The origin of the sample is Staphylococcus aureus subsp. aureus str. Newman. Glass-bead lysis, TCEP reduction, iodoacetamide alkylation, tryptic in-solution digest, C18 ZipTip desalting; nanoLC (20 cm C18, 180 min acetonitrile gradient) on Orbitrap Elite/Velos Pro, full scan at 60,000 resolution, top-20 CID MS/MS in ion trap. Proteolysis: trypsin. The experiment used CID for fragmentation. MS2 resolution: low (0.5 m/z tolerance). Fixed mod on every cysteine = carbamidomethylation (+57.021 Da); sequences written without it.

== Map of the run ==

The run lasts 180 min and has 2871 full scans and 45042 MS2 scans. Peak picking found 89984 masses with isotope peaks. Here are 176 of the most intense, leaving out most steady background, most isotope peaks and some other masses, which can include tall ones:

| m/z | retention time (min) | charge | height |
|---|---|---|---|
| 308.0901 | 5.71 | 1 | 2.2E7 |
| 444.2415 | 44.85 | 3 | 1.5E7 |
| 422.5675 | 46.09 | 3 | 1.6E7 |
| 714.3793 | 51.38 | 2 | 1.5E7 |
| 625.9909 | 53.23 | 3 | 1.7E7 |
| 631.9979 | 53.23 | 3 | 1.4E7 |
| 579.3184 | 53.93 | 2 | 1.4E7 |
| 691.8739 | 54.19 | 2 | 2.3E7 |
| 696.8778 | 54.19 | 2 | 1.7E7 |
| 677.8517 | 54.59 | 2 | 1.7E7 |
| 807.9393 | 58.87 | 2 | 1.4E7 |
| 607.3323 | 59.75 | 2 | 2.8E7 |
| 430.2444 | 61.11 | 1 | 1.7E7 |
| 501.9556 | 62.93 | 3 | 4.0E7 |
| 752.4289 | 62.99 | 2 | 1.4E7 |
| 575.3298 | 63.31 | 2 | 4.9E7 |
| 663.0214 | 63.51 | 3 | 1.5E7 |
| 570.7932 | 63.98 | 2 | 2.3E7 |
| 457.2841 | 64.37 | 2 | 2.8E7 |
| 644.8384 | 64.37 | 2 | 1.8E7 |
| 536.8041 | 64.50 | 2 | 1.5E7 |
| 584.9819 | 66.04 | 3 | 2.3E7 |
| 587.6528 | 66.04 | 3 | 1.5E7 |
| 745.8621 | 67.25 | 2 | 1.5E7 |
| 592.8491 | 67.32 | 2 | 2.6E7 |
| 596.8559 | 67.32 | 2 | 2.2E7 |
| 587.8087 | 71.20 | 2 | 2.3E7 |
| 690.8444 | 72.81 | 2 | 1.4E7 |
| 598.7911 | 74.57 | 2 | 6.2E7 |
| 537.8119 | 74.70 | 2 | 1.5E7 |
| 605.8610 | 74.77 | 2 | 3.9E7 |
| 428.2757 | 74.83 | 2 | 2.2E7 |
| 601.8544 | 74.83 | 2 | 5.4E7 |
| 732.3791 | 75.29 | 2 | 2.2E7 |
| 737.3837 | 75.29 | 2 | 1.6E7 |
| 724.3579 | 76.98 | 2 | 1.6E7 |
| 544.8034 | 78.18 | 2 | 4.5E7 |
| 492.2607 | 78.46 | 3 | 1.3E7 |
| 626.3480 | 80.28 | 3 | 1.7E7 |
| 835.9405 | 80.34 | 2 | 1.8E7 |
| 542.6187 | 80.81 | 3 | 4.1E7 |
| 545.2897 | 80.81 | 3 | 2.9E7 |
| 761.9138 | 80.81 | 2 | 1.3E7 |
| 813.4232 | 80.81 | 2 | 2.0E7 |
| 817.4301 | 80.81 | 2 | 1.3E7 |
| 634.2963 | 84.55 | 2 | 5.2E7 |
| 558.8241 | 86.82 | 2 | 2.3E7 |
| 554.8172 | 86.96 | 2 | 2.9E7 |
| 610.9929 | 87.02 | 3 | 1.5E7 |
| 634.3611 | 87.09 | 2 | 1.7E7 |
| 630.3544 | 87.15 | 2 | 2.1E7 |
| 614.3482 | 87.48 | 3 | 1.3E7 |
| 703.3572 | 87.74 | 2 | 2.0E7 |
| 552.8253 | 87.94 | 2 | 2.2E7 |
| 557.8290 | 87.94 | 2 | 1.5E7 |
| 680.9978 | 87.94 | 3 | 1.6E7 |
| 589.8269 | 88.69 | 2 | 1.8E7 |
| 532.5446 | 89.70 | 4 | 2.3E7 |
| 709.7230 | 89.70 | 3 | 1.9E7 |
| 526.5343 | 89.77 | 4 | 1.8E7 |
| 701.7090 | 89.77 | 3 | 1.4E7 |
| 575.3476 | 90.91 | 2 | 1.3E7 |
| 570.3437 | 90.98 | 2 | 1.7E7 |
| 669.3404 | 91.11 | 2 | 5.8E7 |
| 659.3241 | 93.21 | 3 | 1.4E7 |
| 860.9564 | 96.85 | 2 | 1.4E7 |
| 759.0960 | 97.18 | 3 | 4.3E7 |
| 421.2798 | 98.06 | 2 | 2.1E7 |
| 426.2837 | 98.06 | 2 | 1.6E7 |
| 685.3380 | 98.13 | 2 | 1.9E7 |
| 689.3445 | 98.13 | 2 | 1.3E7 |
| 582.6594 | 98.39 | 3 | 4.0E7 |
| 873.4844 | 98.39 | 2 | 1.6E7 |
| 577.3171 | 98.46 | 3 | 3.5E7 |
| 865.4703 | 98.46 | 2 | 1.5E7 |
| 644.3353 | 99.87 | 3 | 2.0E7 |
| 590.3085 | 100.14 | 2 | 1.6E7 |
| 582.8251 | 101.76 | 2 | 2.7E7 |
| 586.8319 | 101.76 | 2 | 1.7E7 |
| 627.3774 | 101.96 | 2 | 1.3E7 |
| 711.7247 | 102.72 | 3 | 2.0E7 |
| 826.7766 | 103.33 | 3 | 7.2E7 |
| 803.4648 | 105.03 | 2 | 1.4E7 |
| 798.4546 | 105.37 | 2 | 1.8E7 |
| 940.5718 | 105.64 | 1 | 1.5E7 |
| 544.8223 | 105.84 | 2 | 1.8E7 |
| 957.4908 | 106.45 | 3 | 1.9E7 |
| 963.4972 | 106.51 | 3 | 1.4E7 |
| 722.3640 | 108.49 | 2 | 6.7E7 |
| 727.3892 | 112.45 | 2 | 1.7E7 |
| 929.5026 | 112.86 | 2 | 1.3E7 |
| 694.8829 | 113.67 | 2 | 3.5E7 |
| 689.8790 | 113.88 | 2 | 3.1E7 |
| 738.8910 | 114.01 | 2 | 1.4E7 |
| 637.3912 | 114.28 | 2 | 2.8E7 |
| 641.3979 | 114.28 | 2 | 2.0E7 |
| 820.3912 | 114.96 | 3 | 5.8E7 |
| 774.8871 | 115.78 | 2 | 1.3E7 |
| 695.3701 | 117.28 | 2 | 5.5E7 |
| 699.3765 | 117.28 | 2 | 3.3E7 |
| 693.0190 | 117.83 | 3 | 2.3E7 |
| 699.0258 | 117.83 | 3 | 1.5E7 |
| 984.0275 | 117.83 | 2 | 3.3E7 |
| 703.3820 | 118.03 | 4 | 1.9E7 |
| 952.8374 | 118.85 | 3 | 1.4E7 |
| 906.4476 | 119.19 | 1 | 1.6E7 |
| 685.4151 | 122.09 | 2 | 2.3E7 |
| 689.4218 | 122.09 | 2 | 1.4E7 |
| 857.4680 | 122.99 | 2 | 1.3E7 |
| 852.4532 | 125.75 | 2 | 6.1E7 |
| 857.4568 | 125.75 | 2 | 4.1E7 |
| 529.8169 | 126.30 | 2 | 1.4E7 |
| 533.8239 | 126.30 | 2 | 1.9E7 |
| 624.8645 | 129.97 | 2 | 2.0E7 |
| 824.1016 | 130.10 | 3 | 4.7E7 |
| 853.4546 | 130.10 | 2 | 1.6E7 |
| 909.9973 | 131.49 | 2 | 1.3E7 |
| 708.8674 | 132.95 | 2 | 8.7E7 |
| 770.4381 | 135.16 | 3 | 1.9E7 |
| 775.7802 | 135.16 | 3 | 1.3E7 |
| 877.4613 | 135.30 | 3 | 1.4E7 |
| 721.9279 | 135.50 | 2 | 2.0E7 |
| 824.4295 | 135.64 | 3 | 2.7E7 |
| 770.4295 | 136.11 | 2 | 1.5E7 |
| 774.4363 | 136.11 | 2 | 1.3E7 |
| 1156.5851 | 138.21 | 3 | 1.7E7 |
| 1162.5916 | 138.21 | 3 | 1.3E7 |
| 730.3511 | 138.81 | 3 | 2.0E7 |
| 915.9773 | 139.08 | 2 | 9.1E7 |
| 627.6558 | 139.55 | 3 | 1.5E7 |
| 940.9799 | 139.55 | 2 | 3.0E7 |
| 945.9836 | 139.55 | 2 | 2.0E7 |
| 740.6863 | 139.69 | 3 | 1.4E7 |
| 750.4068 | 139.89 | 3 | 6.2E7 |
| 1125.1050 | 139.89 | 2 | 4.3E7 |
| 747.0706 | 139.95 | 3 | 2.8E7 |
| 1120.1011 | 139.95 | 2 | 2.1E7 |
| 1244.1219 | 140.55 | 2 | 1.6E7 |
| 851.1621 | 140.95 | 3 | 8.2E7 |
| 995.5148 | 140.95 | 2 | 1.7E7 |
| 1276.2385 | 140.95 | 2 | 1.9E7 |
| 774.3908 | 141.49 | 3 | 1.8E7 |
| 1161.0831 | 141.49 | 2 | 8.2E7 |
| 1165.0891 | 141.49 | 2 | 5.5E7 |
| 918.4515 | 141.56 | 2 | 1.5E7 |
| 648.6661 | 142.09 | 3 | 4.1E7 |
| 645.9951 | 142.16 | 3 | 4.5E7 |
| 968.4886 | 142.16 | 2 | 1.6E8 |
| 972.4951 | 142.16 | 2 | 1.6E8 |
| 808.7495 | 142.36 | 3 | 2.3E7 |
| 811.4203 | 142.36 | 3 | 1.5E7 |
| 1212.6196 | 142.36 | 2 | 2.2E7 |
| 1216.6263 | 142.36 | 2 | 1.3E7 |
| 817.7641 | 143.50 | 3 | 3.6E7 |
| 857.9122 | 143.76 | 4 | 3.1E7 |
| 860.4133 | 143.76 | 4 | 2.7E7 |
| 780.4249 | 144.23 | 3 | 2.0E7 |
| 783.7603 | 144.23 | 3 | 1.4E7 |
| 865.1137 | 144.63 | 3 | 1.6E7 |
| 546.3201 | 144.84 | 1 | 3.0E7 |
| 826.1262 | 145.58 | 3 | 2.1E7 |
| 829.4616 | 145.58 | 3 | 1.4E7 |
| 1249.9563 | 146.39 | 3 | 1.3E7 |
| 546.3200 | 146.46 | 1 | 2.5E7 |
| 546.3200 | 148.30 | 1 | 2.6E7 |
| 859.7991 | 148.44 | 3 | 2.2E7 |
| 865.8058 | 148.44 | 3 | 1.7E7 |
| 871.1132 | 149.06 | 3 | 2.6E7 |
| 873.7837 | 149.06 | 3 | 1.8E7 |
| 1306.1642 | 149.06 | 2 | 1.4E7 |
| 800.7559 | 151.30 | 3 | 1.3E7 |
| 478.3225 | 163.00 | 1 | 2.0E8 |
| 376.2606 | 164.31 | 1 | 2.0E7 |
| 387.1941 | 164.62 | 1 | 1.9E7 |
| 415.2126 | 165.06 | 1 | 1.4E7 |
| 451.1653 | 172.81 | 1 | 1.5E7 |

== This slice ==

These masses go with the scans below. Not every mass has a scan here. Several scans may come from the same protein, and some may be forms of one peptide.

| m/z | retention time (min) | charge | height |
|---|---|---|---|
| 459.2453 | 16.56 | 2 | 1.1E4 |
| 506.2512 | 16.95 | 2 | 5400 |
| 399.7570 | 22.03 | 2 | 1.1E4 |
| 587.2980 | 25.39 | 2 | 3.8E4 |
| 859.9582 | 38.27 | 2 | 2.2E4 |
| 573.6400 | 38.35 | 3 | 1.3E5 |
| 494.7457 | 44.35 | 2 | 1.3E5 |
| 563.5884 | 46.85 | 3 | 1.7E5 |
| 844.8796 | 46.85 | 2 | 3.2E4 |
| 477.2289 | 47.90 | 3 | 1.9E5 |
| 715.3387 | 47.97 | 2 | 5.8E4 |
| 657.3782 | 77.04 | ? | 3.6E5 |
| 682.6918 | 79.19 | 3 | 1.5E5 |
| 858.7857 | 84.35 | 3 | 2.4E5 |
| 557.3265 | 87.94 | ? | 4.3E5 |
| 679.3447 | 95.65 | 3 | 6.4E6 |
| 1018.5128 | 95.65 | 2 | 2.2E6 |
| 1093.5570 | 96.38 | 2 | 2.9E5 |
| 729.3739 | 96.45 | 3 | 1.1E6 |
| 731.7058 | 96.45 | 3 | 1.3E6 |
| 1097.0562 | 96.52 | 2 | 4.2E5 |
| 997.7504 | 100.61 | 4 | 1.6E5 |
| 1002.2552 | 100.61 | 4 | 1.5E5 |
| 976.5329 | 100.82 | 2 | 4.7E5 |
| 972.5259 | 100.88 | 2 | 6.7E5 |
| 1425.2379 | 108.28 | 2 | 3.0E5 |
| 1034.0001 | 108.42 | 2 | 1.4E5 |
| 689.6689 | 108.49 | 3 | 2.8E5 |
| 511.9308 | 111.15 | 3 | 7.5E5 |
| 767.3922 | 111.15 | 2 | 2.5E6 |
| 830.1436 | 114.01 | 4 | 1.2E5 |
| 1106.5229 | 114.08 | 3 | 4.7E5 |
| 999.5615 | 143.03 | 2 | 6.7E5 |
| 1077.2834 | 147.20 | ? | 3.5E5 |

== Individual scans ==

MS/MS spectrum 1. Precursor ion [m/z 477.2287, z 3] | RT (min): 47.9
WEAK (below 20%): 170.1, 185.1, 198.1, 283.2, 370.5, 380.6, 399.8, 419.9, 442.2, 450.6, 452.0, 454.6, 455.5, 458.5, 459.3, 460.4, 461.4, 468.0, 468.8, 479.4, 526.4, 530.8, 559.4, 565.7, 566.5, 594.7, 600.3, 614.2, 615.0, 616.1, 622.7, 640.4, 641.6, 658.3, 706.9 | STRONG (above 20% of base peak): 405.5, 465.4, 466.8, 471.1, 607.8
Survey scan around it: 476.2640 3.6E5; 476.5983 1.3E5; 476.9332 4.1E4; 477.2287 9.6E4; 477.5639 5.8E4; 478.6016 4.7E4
Marked peaks:
185.1 y1
479.4 y3
466.8 y7(2+)
530.8 y8(2+)
559.4 y9(2+)
607.8 y10(2+)
461.4 y3-H2O
614.2 b11-H2O(2+)
471.1 p-H2O(3+)
Assignment: QSPGQGDR(+10.01)DFFR(+10.01)
Match confidence: 99%
Other contenders: -
Protein: Serine protease HtrA-like (NWMN_1621, A0A0H3K902)

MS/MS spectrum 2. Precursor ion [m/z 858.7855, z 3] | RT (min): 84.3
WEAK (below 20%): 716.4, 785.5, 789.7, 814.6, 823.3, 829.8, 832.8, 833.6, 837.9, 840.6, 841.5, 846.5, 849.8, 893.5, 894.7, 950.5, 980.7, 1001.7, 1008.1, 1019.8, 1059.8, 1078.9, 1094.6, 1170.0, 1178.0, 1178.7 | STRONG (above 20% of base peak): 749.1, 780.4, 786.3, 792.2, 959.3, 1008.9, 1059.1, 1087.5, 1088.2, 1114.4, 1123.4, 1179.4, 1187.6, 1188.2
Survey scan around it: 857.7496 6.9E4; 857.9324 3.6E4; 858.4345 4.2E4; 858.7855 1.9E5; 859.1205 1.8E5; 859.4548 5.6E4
Marked peaks:
789.7 y7
1001.7 y9
716.4 y13(2+)
837.9 y15(2+)
894.7 y16(2+)
959.3 y17(2+)
1008.9 y18(2+)
1059.1 y19(2+)
1087.5 y20(2+)
1123.4 y21(2+)
1187.6 y22(2+)
792.2 y22(3+)
893.5 b17(2+)
Assignment: SIEAGTVEINEAGR(+10.01)K(+8.01)PDLPFGGYK(+8.01)
Match confidence: 99%
Other contenders: -
Protein: Putative aldehyde dehydrogenase (SAV2122, Q99SD6)

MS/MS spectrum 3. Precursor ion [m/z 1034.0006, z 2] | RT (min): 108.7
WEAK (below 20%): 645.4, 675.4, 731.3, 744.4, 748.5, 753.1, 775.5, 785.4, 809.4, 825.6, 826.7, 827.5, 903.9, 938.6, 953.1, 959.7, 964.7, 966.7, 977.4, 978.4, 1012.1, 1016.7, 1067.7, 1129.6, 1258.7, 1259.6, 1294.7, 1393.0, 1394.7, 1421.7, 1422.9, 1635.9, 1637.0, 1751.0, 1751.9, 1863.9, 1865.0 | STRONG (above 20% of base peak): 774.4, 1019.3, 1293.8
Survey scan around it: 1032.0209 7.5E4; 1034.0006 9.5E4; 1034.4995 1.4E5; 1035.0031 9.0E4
Marked peaks:
938.6 y8
1067.7 y9
1293.8 y11
977.4 y16(2+)
675.4 b5
774.4 b6
1129.6 b9
1258.7 b10
1421.7 b11
1635.9 b13
1751.0 b14
1863.9 b15
775.5 b6 13C
1294.7 y11 13C
1422.9 b11 13C
1637.0 b13 13C
1751.9 b14 13C
1865.0 b15 13C
Assignment: (+26.02)-SFREEVPEEEYTIDIGK
Match confidence: 85%
Other contenders: -
Protein: Pyruvate dehydrogenase E1 component subunit beta (pdhB, P0A0A3)

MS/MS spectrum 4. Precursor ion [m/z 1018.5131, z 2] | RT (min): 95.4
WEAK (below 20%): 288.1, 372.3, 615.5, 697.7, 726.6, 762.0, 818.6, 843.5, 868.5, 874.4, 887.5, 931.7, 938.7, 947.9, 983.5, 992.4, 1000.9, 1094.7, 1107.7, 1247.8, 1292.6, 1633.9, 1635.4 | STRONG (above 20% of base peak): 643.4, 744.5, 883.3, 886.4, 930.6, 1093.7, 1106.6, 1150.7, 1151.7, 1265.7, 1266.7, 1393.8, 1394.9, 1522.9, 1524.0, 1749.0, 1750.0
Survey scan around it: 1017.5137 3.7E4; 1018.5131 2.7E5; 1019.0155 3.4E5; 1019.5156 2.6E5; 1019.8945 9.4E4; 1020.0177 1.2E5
Marked peaks:
288.1 y2
615.5 y5
744.5 y6
843.5 y7
930.6 y8
1093.7 y9
1150.7 y10
1265.7 y11
1393.8 y12
697.7 y12(2+)
1522.9 y13
762.0 y13(2+)
818.6 y14(2+)
883.3 y15(2+)
947.9 y16(2+)
643.4 b6
886.4 b8
1106.6 b10
1292.6 b12
1633.9 b15
1749.0 b16
1247.8 y11-H2O
938.7 y16-H2O(2+)
868.5 b8-H2O
887.5 b8 13C
931.7 y8 13C
1094.7 y9 13C
1107.7 b10 13C
1151.7 y10 13C
1266.7 y11 13C
1394.9 y12 13C
1524.0 y13 13C
1750.0 b16 13C
Assignment: AAEELEKDGYSVEVIDLR
Match confidence: 99%
Other contenders: -
Protein: Pyruvate dehydrogenase E1 component subunit beta (pdhB, P0A0A3)

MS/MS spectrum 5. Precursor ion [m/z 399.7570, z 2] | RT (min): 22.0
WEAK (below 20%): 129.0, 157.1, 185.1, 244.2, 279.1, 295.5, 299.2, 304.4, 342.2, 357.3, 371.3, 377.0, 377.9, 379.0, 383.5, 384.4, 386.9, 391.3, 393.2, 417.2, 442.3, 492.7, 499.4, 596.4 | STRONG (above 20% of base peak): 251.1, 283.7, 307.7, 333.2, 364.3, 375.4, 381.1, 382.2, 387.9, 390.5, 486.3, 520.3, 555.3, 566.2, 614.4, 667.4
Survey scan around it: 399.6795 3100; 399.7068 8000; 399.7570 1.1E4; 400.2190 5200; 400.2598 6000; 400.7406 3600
Marked peaks:
244.2 y2
357.3 y3
486.3 y4
614.4 y5
307.7 y5(2+)
364.3 y6(2+)
185.1 b2
442.3 b4
555.3 b5
129.0 y1-H2O
596.4 y5-H2O
157.1 a2
390.5 p-H2O(2+)
Assignment: ALKELPK
Match confidence: 99%
Other contenders: -
Protein: Neutral metalloproteinase (aur, A0A0H3KFC0)

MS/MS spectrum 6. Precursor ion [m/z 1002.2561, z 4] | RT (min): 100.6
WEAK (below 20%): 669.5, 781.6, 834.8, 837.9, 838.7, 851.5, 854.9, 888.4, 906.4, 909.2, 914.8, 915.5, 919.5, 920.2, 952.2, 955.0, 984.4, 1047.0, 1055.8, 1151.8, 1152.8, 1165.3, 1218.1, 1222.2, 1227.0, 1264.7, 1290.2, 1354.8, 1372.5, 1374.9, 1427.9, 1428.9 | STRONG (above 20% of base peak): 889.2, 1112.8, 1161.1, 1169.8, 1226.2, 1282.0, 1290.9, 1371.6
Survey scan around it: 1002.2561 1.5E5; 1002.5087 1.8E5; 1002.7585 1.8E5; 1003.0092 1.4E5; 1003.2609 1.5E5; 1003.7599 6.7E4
Marked peaks:
669.5 y6
781.6 y14(2+)
837.9 y15(2+)
955.0 y17(2+)
1055.8 y19(2+)
1112.8 y20(2+)
1169.8 y21(2+)
1226.2 y22(2+)
1290.2 y23(2+)
851.5 b9
1151.8 b13
1264.7 b14
1427.9 b15
1152.8 b13 13C
Assignment: SSK(+8.01)PSEAGVGSGVIYQINNNSAYIVTNNHVIDGANEIR(+10.01)
Match confidence: 90%
Other contenders: -
Protein: Serine protease HtrA-like (NWMN_1621, A0A0H3K902)

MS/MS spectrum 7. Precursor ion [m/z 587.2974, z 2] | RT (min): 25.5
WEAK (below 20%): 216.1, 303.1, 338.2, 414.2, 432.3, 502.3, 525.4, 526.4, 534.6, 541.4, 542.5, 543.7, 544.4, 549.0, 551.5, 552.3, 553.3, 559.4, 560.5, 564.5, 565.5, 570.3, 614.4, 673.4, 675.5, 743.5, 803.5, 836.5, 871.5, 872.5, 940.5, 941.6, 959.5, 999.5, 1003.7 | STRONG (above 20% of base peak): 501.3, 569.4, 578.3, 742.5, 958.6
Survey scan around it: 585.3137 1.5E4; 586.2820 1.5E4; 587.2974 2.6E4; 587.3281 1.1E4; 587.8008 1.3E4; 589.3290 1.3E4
Marked peaks:
338.2 y2
501.3 y3
614.4 y4
742.5 y5
871.5 y6
958.6 y7
543.7 y8(2+)
216.1 b2
303.1 b3
432.3 b4
560.5 b5
673.4 b6
836.5 b7
999.5 b8
940.5 y7-H2O
414.2 b4-H2O
578.3 p-H2O(2+)
743.5 y5 13C
872.5 y6 13C
959.5 y7 13C
Assignment: SKSEQIYYR
Match confidence: 99%
Other contenders: -
Protein: Neutral metalloproteinase (aur, A0A0H3KFC0)

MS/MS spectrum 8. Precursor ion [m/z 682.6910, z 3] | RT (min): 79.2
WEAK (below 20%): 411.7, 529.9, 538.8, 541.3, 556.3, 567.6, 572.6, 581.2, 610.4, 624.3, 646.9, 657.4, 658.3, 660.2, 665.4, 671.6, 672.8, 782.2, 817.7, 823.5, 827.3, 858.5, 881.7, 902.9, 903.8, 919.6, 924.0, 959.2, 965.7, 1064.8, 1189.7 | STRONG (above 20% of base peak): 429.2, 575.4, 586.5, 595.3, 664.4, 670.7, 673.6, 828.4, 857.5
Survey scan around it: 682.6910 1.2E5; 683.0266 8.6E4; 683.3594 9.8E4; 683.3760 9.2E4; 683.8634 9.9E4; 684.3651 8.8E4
Marked peaks:
673.6 y6
857.5 y8
782.2 y14(2+)
902.9 y16(2+)
538.8 b9(2+)
1189.7 b10
595.3 b10(2+)
529.9 b9-H2O(2+)
586.5 b10-H2O(2+)
429.2 y4-NH3 or y8(2+)
858.5 y8 13C
Assignment: QNKLEYGDQLPSNLSIAR
Match confidence: 90%
Other contenders: -
Protein: Transcriptional regulator, GntR family protein (NWMN_1186, A0A0H3K8E7)

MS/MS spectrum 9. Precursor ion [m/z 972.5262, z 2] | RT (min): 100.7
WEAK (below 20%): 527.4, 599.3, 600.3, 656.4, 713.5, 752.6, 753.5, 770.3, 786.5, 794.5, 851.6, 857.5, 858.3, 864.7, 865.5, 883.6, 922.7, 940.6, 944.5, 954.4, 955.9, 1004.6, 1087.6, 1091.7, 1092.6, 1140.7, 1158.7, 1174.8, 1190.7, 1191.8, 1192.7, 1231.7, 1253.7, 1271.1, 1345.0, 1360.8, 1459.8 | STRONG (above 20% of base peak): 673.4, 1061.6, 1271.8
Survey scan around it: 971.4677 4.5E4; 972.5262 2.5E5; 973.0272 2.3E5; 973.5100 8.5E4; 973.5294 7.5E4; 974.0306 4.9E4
Marked peaks:
673.4 y6
786.5 y7
857.5 y8
1004.6 y9
1061.6 y10
1174.8 y11
1231.7 y12
1360.8 y13
1459.8 y14
794.5 y15(2+)
713.5 b7
770.3 b8
883.6 b9
940.6 b10
1087.6 b11
1158.7 b12
1271.8 b13
656.4 y6-NH3
752.6 b8-H2O
865.5 b9-H2O
1140.7 b12-H2O
1253.7 b13-H2O
Assignment: IAATQVEGIGFAIPSNEVK
Match confidence: 99%
Other contenders: -
Protein: Serine protease HtrA-like (NWMN_1621, A0A0H3K902)

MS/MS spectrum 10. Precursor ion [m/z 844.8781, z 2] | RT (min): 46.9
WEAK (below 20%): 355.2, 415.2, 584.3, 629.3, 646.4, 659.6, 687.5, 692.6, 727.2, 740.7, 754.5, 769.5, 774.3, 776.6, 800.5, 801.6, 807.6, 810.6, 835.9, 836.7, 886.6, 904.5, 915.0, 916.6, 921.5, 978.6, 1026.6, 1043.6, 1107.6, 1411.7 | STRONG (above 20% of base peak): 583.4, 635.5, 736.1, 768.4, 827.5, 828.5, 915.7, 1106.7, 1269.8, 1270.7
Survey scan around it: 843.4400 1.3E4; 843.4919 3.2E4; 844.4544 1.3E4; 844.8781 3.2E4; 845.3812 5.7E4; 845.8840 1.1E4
Marked peaks:
415.2 y3
583.4 y5
768.4 y7
915.7 y8
1043.6 y9
1269.8 y11
635.5 y11(2+)
692.6 y12(2+)
736.1 y13(2+)
801.6 y14(2+)
646.4 b6
774.3 b7
921.5 b8
978.6 b9
1106.7 b10
1411.7 b13
1026.6 y9-NH3
629.3 b6-NH3
904.5 b8-NH3
835.9 p-H2O(2+)
584.3 y5 13C
769.5 y7 13C
916.6 y8 13C
1107.6 b10 13C
1270.7 y11 13C
Assignment: SMSNPEQFGQPAHMK
Match confidence: 99%
Other contenders: -
Protein: Neutral metalloproteinase (aur, A0A0H3KFC0)

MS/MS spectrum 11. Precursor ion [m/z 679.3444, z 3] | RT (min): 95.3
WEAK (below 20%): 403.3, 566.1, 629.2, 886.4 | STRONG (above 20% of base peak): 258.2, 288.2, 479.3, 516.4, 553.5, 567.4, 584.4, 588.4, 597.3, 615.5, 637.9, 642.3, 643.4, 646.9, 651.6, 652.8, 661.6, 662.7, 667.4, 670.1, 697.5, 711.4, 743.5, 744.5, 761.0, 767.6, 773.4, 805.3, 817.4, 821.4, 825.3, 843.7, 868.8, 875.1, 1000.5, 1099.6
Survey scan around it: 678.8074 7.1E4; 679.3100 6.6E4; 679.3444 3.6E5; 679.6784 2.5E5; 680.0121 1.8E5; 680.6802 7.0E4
The same neutral mass as scan 4, in a different charge state and at about the same time. The peaks in common include that scan's b6, b8, y2, y5, y6, y7 and y12(2+).
Marked peaks:
288.2 y2
403.3 y3
516.4 y4
615.5 y5
744.5 y6
843.7 y7
697.5 y12(2+)
643.4 b6
886.4 b8
597.3 b11(2+)
646.9 b12(2+)
711.4 b13(2+)
761.0 b14(2+)
817.4 b15(2+)
875.1 b16(2+)
588.4 b11-H2O(2+)
637.9 b12-H2O(2+)
743.5 a7
Assignment: AAEELEKDGYSVEVIDLR
Match confidence: 99%
Other contenders: -
Protein: Pyruvate dehydrogenase E1 component subunit beta (pdhB, P0A0A3)

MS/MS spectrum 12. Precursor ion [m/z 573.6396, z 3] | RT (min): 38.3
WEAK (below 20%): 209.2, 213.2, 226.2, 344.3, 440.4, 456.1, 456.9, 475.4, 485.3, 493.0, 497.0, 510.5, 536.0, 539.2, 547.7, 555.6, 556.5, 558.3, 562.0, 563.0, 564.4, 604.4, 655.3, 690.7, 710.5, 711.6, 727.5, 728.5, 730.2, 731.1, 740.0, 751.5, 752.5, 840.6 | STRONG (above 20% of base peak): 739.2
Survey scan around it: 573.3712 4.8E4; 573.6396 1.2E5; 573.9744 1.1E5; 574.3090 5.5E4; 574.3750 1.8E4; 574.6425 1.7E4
Marked peaks:
751.5 y6
497.0 y8(2+)
739.2 y13(2+)
727.5 b7
840.6 b8
730.2 y13-H2O(2+)
226.2 b2-NH3
728.5 b7 13C
752.5 y6 13C
Assignment: NKPANSDIKFEVTQK
Match confidence: 99%
Other contenders: -
Protein: Neutral metalloproteinase (aur, A0A0H3KFC0)

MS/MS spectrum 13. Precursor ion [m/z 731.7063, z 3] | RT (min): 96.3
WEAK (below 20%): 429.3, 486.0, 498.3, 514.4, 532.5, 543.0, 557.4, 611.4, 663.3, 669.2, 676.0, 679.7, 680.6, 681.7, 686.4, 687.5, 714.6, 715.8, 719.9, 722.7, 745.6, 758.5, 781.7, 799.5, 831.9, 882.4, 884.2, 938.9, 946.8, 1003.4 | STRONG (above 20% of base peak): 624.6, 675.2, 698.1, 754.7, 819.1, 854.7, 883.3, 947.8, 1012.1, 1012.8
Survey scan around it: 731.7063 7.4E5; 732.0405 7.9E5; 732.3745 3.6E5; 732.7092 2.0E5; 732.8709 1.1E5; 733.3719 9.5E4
Marked peaks:
680.6 y6
514.4 y10(2+)
543.0 y11(2+)
624.6 y12(2+)
698.1 y13(2+)
754.7 y14(2+)
819.1 y15(2+)
854.7 y16(2+)
883.3 y17(2+)
947.8 y18(2+)
1012.1 y19(2+)
675.2 y19(3+)
429.3 b4
557.4 b6
686.4 b7
1003.4 y19-H2O(2+)
681.7 y6 13C
Assignment: GIEEGAELFYGGPGK(+8.01)PEGLEK(+8.01)
Match confidence: 99%
Other contenders: -
Protein: Putative aldehyde dehydrogenase (SAV2122, Q99SD6)

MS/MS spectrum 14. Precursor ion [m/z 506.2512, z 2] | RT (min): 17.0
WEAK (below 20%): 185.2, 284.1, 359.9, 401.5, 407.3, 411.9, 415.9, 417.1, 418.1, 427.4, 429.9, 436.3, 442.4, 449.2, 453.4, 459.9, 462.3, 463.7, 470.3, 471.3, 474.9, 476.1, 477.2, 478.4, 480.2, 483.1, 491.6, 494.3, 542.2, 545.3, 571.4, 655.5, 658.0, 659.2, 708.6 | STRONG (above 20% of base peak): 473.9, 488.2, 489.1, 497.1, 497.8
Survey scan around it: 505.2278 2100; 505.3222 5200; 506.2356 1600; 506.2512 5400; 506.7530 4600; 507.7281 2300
Marked peaks:
427.4 y4
542.2 y5
655.5 y6
449.2 y8(2+)
470.3 b5
453.4 b5-NH3
497.1 p-H2O(2+)
Assignment: GGNQLDGQSK(+8.01)
Match confidence: 70%
Other contenders: -
Protein: Serine protease HtrA-like (NWMN_1621, A0A0H3K902), if the peptide is right

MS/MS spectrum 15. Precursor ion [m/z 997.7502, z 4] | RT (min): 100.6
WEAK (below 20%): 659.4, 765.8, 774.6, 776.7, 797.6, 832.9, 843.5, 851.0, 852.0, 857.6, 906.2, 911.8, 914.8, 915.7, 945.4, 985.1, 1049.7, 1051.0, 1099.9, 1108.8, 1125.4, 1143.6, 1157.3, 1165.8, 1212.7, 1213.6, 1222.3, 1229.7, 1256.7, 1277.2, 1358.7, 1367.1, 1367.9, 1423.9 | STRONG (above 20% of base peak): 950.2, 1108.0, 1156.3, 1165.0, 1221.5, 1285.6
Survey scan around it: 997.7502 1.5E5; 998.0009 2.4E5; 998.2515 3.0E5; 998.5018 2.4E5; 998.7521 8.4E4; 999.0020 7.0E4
Marked peaks:
659.4 y6
914.8 y16(2+)
950.2 y17(2+)
1051.0 y19(2+)
1108.0 y20(2+)
1165.0 y21(2+)
1221.5 y22(2+)
1285.6 y23(2+)
857.6 y23(3+)
911.8 y24(3+)
843.5 b9
1143.6 b13
1256.7 b14
945.4 b19(2+)
774.6 y7 or b16(2+)
1367.1 y24(2+) or b27-H2O(2+)
Assignment: SSKPSEAGVGSGVIYQINNNSAYIVTNNHVIDGANEIR
Match confidence: 90%
Other contenders: -
Protein: Serine protease HtrA-like (NWMN_1621, A0A0H3K902)

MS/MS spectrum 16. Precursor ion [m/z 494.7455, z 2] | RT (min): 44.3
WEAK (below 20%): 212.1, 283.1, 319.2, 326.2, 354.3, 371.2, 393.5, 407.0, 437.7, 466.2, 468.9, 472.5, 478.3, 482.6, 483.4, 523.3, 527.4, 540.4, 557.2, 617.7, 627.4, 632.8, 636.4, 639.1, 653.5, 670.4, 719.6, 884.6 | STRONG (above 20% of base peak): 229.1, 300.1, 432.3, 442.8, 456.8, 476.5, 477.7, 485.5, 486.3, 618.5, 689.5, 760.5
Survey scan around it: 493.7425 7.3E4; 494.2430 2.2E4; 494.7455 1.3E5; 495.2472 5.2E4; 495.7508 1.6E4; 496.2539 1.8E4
Marked peaks:
319.2 y3
432.3 y4
618.5 y5
689.5 y6
760.5 y7
229.1 b2
300.1 b3
371.2 b4
557.2 b5
670.4 b6
212.1 b2-NH3
283.1 b3-NH3
354.3 b4-NH3
485.5 p-H2O(2+)
Assignment: NNAAWIGDK
Match confidence: 99%
Other contenders: -
Protein: Neutral metalloproteinase (aur, A0A0H3KFC0)

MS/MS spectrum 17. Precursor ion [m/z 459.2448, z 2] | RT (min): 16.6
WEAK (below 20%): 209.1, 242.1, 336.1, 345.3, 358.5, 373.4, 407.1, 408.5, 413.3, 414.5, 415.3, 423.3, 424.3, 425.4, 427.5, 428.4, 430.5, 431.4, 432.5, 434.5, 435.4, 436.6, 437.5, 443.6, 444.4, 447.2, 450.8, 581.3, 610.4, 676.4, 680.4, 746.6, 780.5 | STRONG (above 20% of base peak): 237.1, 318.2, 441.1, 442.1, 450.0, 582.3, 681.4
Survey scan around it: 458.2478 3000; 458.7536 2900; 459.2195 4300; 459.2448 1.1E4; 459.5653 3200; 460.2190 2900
Marked peaks:
242.1 y2
582.3 y5
681.4 y6
780.5 y7
237.1 b2
336.1 b3
676.4 b6
318.2 b3-H2O
209.1 a2
450.0 p-H2O(2+)
Assignment: HVVPNEGR(+10.01)
Match confidence: 99%
Other contenders: -
Protein: Uncharacterized protein (NWMN_1197, A0A0H3K7U2)

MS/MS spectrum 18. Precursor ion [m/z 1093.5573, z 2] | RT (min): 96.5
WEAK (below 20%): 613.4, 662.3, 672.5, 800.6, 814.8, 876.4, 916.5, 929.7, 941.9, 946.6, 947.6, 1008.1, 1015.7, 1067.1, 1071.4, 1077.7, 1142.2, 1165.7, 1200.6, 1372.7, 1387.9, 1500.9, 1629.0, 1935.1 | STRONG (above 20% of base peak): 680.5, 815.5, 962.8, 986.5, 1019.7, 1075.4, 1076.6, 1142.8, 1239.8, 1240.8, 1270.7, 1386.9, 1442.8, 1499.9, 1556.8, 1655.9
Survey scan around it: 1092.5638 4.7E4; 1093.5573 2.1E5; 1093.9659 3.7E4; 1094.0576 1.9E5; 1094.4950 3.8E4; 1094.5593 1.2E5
Marked peaks:
815.5 y7
929.7 y8
986.5 y9
1142.8 y11
1270.7 y13
1442.8 y15
1556.8 y16
1655.9 y17
1015.7 y20(2+)
916.5 b9
1200.6 b13
1935.1 b20
613.4 b6-NH3
Assignment: GVFNLVNGDGAGVGNPLSEHPK(+8.01)
Match confidence: 99%
Other contenders: -
Protein: Putative aldehyde dehydrogenase (SAV2122, Q99SD6)

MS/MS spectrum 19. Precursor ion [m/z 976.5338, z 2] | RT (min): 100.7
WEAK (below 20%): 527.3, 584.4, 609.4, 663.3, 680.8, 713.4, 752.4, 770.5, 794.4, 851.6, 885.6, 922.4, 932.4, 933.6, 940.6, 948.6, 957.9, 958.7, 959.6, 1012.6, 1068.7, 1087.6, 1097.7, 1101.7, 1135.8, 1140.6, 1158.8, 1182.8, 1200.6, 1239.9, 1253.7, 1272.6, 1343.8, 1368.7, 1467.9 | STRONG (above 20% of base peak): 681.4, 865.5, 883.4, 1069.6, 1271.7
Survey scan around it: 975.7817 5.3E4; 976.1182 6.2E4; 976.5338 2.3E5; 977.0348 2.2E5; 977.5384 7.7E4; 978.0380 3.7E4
Relative to scan 9, the neutral mass is about 8.02 Da heavier. The peaks in common include that scan's b7, b8, b9, b10, b11, b12 and b13. Shifted by that mass: that scan's y6 to 681.4, y7 to 794.4, y8 to 865.5, y9 to 1012.6, y10 to 1069.6.
Marked peaks:
681.4 y6
794.4 y7
865.5 y8
1012.6 y9
1069.6 y10
1182.8 y11
1239.9 y12
1368.7 y13
1467.9 y14
713.4 b7
770.5 b8
883.4 b9
940.6 b10
1087.6 b11
1158.8 b12
1271.7 b13
663.3 y6-H2O
752.4 b8-H2O
922.4 b10-H2O
1140.6 b12-H2O
1253.7 b13-H2O
1272.6 b13 13C
Assignment: IAATQVEGIGFAIPSNEVK(+8.01)
Match confidence: 99%
Other contenders: -
Protein: Serine protease HtrA-like (NWMN_1621, A0A0H3K902)

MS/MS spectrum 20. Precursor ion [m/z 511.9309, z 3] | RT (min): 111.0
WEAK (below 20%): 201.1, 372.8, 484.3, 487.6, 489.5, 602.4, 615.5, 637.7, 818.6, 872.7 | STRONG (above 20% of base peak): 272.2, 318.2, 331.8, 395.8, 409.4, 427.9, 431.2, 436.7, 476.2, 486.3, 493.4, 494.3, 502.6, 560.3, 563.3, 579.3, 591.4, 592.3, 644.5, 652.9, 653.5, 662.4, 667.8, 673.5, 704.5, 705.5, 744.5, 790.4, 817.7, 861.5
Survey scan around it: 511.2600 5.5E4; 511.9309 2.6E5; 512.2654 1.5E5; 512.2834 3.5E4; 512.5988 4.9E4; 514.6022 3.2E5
Marked peaks:
560.3 y5
673.5 y6
744.5 y7
372.8 y7(2+)
872.7 y8
436.7 y8(2+)
486.3 y9(2+)
667.8 y12(2+)
563.3 b5
662.4 b6
331.8 b6(2+)
790.4 b7
395.8 b7(2+)
861.5 b8
431.2 b8(2+)
487.6 b9(2+)
637.7 b12(2+)
602.4 y11(2+) or b11(2+)
Assignment: AQMTMVQAINDALK
Match confidence: 99%
Other contenders: -
Protein: Pyruvate dehydrogenase E1 component subunit beta (pdhB, P0A0A3)

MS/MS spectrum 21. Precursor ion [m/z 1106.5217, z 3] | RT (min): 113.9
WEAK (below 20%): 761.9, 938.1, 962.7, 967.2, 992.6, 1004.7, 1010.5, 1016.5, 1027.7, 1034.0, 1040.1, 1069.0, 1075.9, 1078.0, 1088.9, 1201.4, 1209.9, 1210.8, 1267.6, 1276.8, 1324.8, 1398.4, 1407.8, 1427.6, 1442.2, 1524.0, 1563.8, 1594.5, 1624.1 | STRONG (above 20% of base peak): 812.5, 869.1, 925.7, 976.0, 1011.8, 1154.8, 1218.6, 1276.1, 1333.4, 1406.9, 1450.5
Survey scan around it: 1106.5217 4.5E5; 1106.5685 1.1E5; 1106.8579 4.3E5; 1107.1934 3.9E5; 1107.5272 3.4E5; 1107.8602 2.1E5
Marked peaks:
761.9 y12(2+)
812.5 y13(2+)
869.1 y14(2+)
925.7 y15(2+)
976.0 y16(2+)
1011.8 y17(2+)
1075.9 y18(2+)
1154.8 y20(2+)
1218.6 y21(2+)
1276.1 y22(2+)
1333.4 y23(2+)
1406.9 y24(2+)
1450.5 y25(2+)
1524.0 y26(2+)
1040.1 y27(3+)
1010.5 b9
992.6 b9-H2O
967.2 y25(3+) or y16-H2O(2+)
Assignment: LSAFSFNDQTGQATLITNEDENFVKDEQR
Match confidence: 99%
Other contenders: -
Protein: Neutral metalloproteinase (aur, A0A0H3KFC0)

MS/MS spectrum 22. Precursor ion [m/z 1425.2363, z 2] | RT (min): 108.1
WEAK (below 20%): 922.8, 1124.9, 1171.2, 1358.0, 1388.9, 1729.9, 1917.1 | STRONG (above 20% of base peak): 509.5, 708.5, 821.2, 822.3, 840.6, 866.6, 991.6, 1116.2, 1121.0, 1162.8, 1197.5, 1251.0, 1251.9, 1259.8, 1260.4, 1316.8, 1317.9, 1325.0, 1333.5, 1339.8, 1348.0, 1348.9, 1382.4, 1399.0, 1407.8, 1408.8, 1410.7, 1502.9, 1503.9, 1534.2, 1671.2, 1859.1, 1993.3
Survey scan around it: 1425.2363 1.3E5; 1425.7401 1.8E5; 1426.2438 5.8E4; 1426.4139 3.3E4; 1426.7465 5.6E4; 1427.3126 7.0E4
Marked peaks:
509.5 y5
708.5 y7
991.6 y10
1121.0 y11
1348.0 y13
1534.2 y15
1671.2 y16
1124.9 y21(2+)
1259.8 y25(2+)
1333.5 y26(2+)
840.6 b9
1316.8 b13
1502.9 b15
1729.9 b17
1859.1 b18
1171.2 b23(2+)
1993.3 y19-NH3
1317.9 b13 13C
1348.9 y13 13C
1503.9 b15 13C
Assignment: SPFGGGVHTPELHADNLEGILAQSPGLK(+8.01)
Match confidence: 90%
Other contenders: -
Protein: Pyruvate dehydrogenase E1 component subunit beta (pdhB, P0A0A3)

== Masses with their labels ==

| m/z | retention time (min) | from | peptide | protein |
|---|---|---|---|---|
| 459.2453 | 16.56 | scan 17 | HVVPNEGR(+10.01) | Uncharacterized protein (A0A0H3K7U2) |
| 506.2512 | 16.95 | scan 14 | GGNQLDGQSK(+8.01) (uncertain) | Serine protease HtrA-like (A0A0H3K902), if the peptide is right |
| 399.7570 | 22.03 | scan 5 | ALKELPK | aur |
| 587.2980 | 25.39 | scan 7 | SKSEQIYYR | aur |
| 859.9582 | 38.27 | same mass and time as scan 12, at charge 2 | NKPANSDIKFEVTQK | aur |
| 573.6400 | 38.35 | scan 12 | NKPANSDIKFEVTQK | aur |
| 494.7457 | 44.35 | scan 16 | NNAAWIGDK | aur |
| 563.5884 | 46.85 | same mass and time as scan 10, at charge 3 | SMSNPEQFGQPAHMK | aur |
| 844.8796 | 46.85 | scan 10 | SMSNPEQFGQPAHMK | aur |
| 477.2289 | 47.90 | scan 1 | QSPGQGDR(+10.01)DFFR(+10.01) | Serine protease HtrA-like (A0A0H3K902) |
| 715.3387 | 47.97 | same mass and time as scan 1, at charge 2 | QSPGQGDR(+10.01)DFFR(+10.01) | Serine protease HtrA-like (A0A0H3K902) |
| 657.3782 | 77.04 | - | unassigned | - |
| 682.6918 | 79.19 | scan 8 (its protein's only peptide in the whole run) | QNKLEYGDQLPSNLSIAR | Transcriptional regulator, GntR family protein (A0A0H3K8E7) (rests on one peptide) |
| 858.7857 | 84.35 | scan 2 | SIEAGTVEINEAGR(+10.01)K(+8.01)PDLPFGGYK(+8.01) | SAV2122 |
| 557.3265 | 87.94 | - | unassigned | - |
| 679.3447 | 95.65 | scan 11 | AAEELEKDGYSVEVIDLR | pdhB |
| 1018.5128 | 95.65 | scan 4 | AAEELEKDGYSVEVIDLR | pdhB |
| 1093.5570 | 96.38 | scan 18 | GVFNLVNGDGAGVGNPLSEHPK(+8.01) | SAV2122 |
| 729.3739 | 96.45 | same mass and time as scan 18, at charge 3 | GVFNLVNGDGAGVGNPLSEHPK(+8.01) | SAV2122 |
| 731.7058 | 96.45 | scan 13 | GIEEGAELFYGGPGK(+8.01)PEGLEK(+8.01) | SAV2122 |
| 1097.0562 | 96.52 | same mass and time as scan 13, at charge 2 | GIEEGAELFYGGPGK(+8.01)PEGLEK(+8.01) | SAV2122 |
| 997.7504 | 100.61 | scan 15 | SSKPSEAGVGSGVIYQINNNSAYIVTNNHVIDGANEIR | Serine protease HtrA-like (A0A0H3K902) |
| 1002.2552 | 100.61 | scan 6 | SSK(+8.01)PSEAGVGSGVIYQINNNSAYIVTNNHVIDGANEIR(+10.01) | Serine protease HtrA-like (A0A0H3K902) |
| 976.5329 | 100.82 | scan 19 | IAATQVEGIGFAIPSNEVK(+8.01) | Serine protease HtrA-like (A0A0H3K902) |
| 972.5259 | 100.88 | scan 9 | IAATQVEGIGFAIPSNEVK | Serine protease HtrA-like (A0A0H3K902) |
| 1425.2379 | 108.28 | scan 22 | SPFGGGVHTPELHADNLEGILAQSPGLK(+8.01) | pdhB |
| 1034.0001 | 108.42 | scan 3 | (+26.02)-SFREEVPEEEYTIDIGK | pdhB |
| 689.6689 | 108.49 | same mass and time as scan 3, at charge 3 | (+26.02)-SFREEVPEEEYTIDIGK | pdhB |
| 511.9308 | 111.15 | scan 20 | AQMTMVQAINDALK | pdhB |
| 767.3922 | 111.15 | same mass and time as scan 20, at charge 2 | AQMTMVQAINDALK | pdhB |
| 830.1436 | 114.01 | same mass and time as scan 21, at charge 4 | LSAFSFNDQTGQATLITNEDENFVKDEQR | aur |
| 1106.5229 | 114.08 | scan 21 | LSAFSFNDQTGQATLITNEDENFVKDEQR | aur |
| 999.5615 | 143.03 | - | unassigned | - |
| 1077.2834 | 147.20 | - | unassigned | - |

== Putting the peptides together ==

- Scans 1, 6, 9, 15 and 19: 3 peptides of Serine protease HtrA-like (NWMN_1621, A0A0H3K902). These scans cover residues 116-153, 274-292 and 413-424 of its 424 residues. Scan 14 may belong here too.
- Scans 2, 13 and 18: 3 peptides of Putative aldehyde dehydrogenase (SAV2122, Q99SD6). These scans cover residues 194-215, 337-357 and 425-448 of its 475 residues.
- Scans 3, 4, 11, 20 and 22: 4 peptides of Pyruvate dehydrogenase E1 component subunit beta (pdhB, P0A0A3). These scans cover residues 2-15, 117-144, 179-195 and 220-237 of its 325 residues.
- Scans 5, 7, 10, 12, 16 and 21: 6 peptides of Neutral metalloproteinase (aur, A0A0H3KFC0). These scans cover residues 32-46, 52-58, 245-273, 321-329, 409-423 and 456-464 of its 509 residues.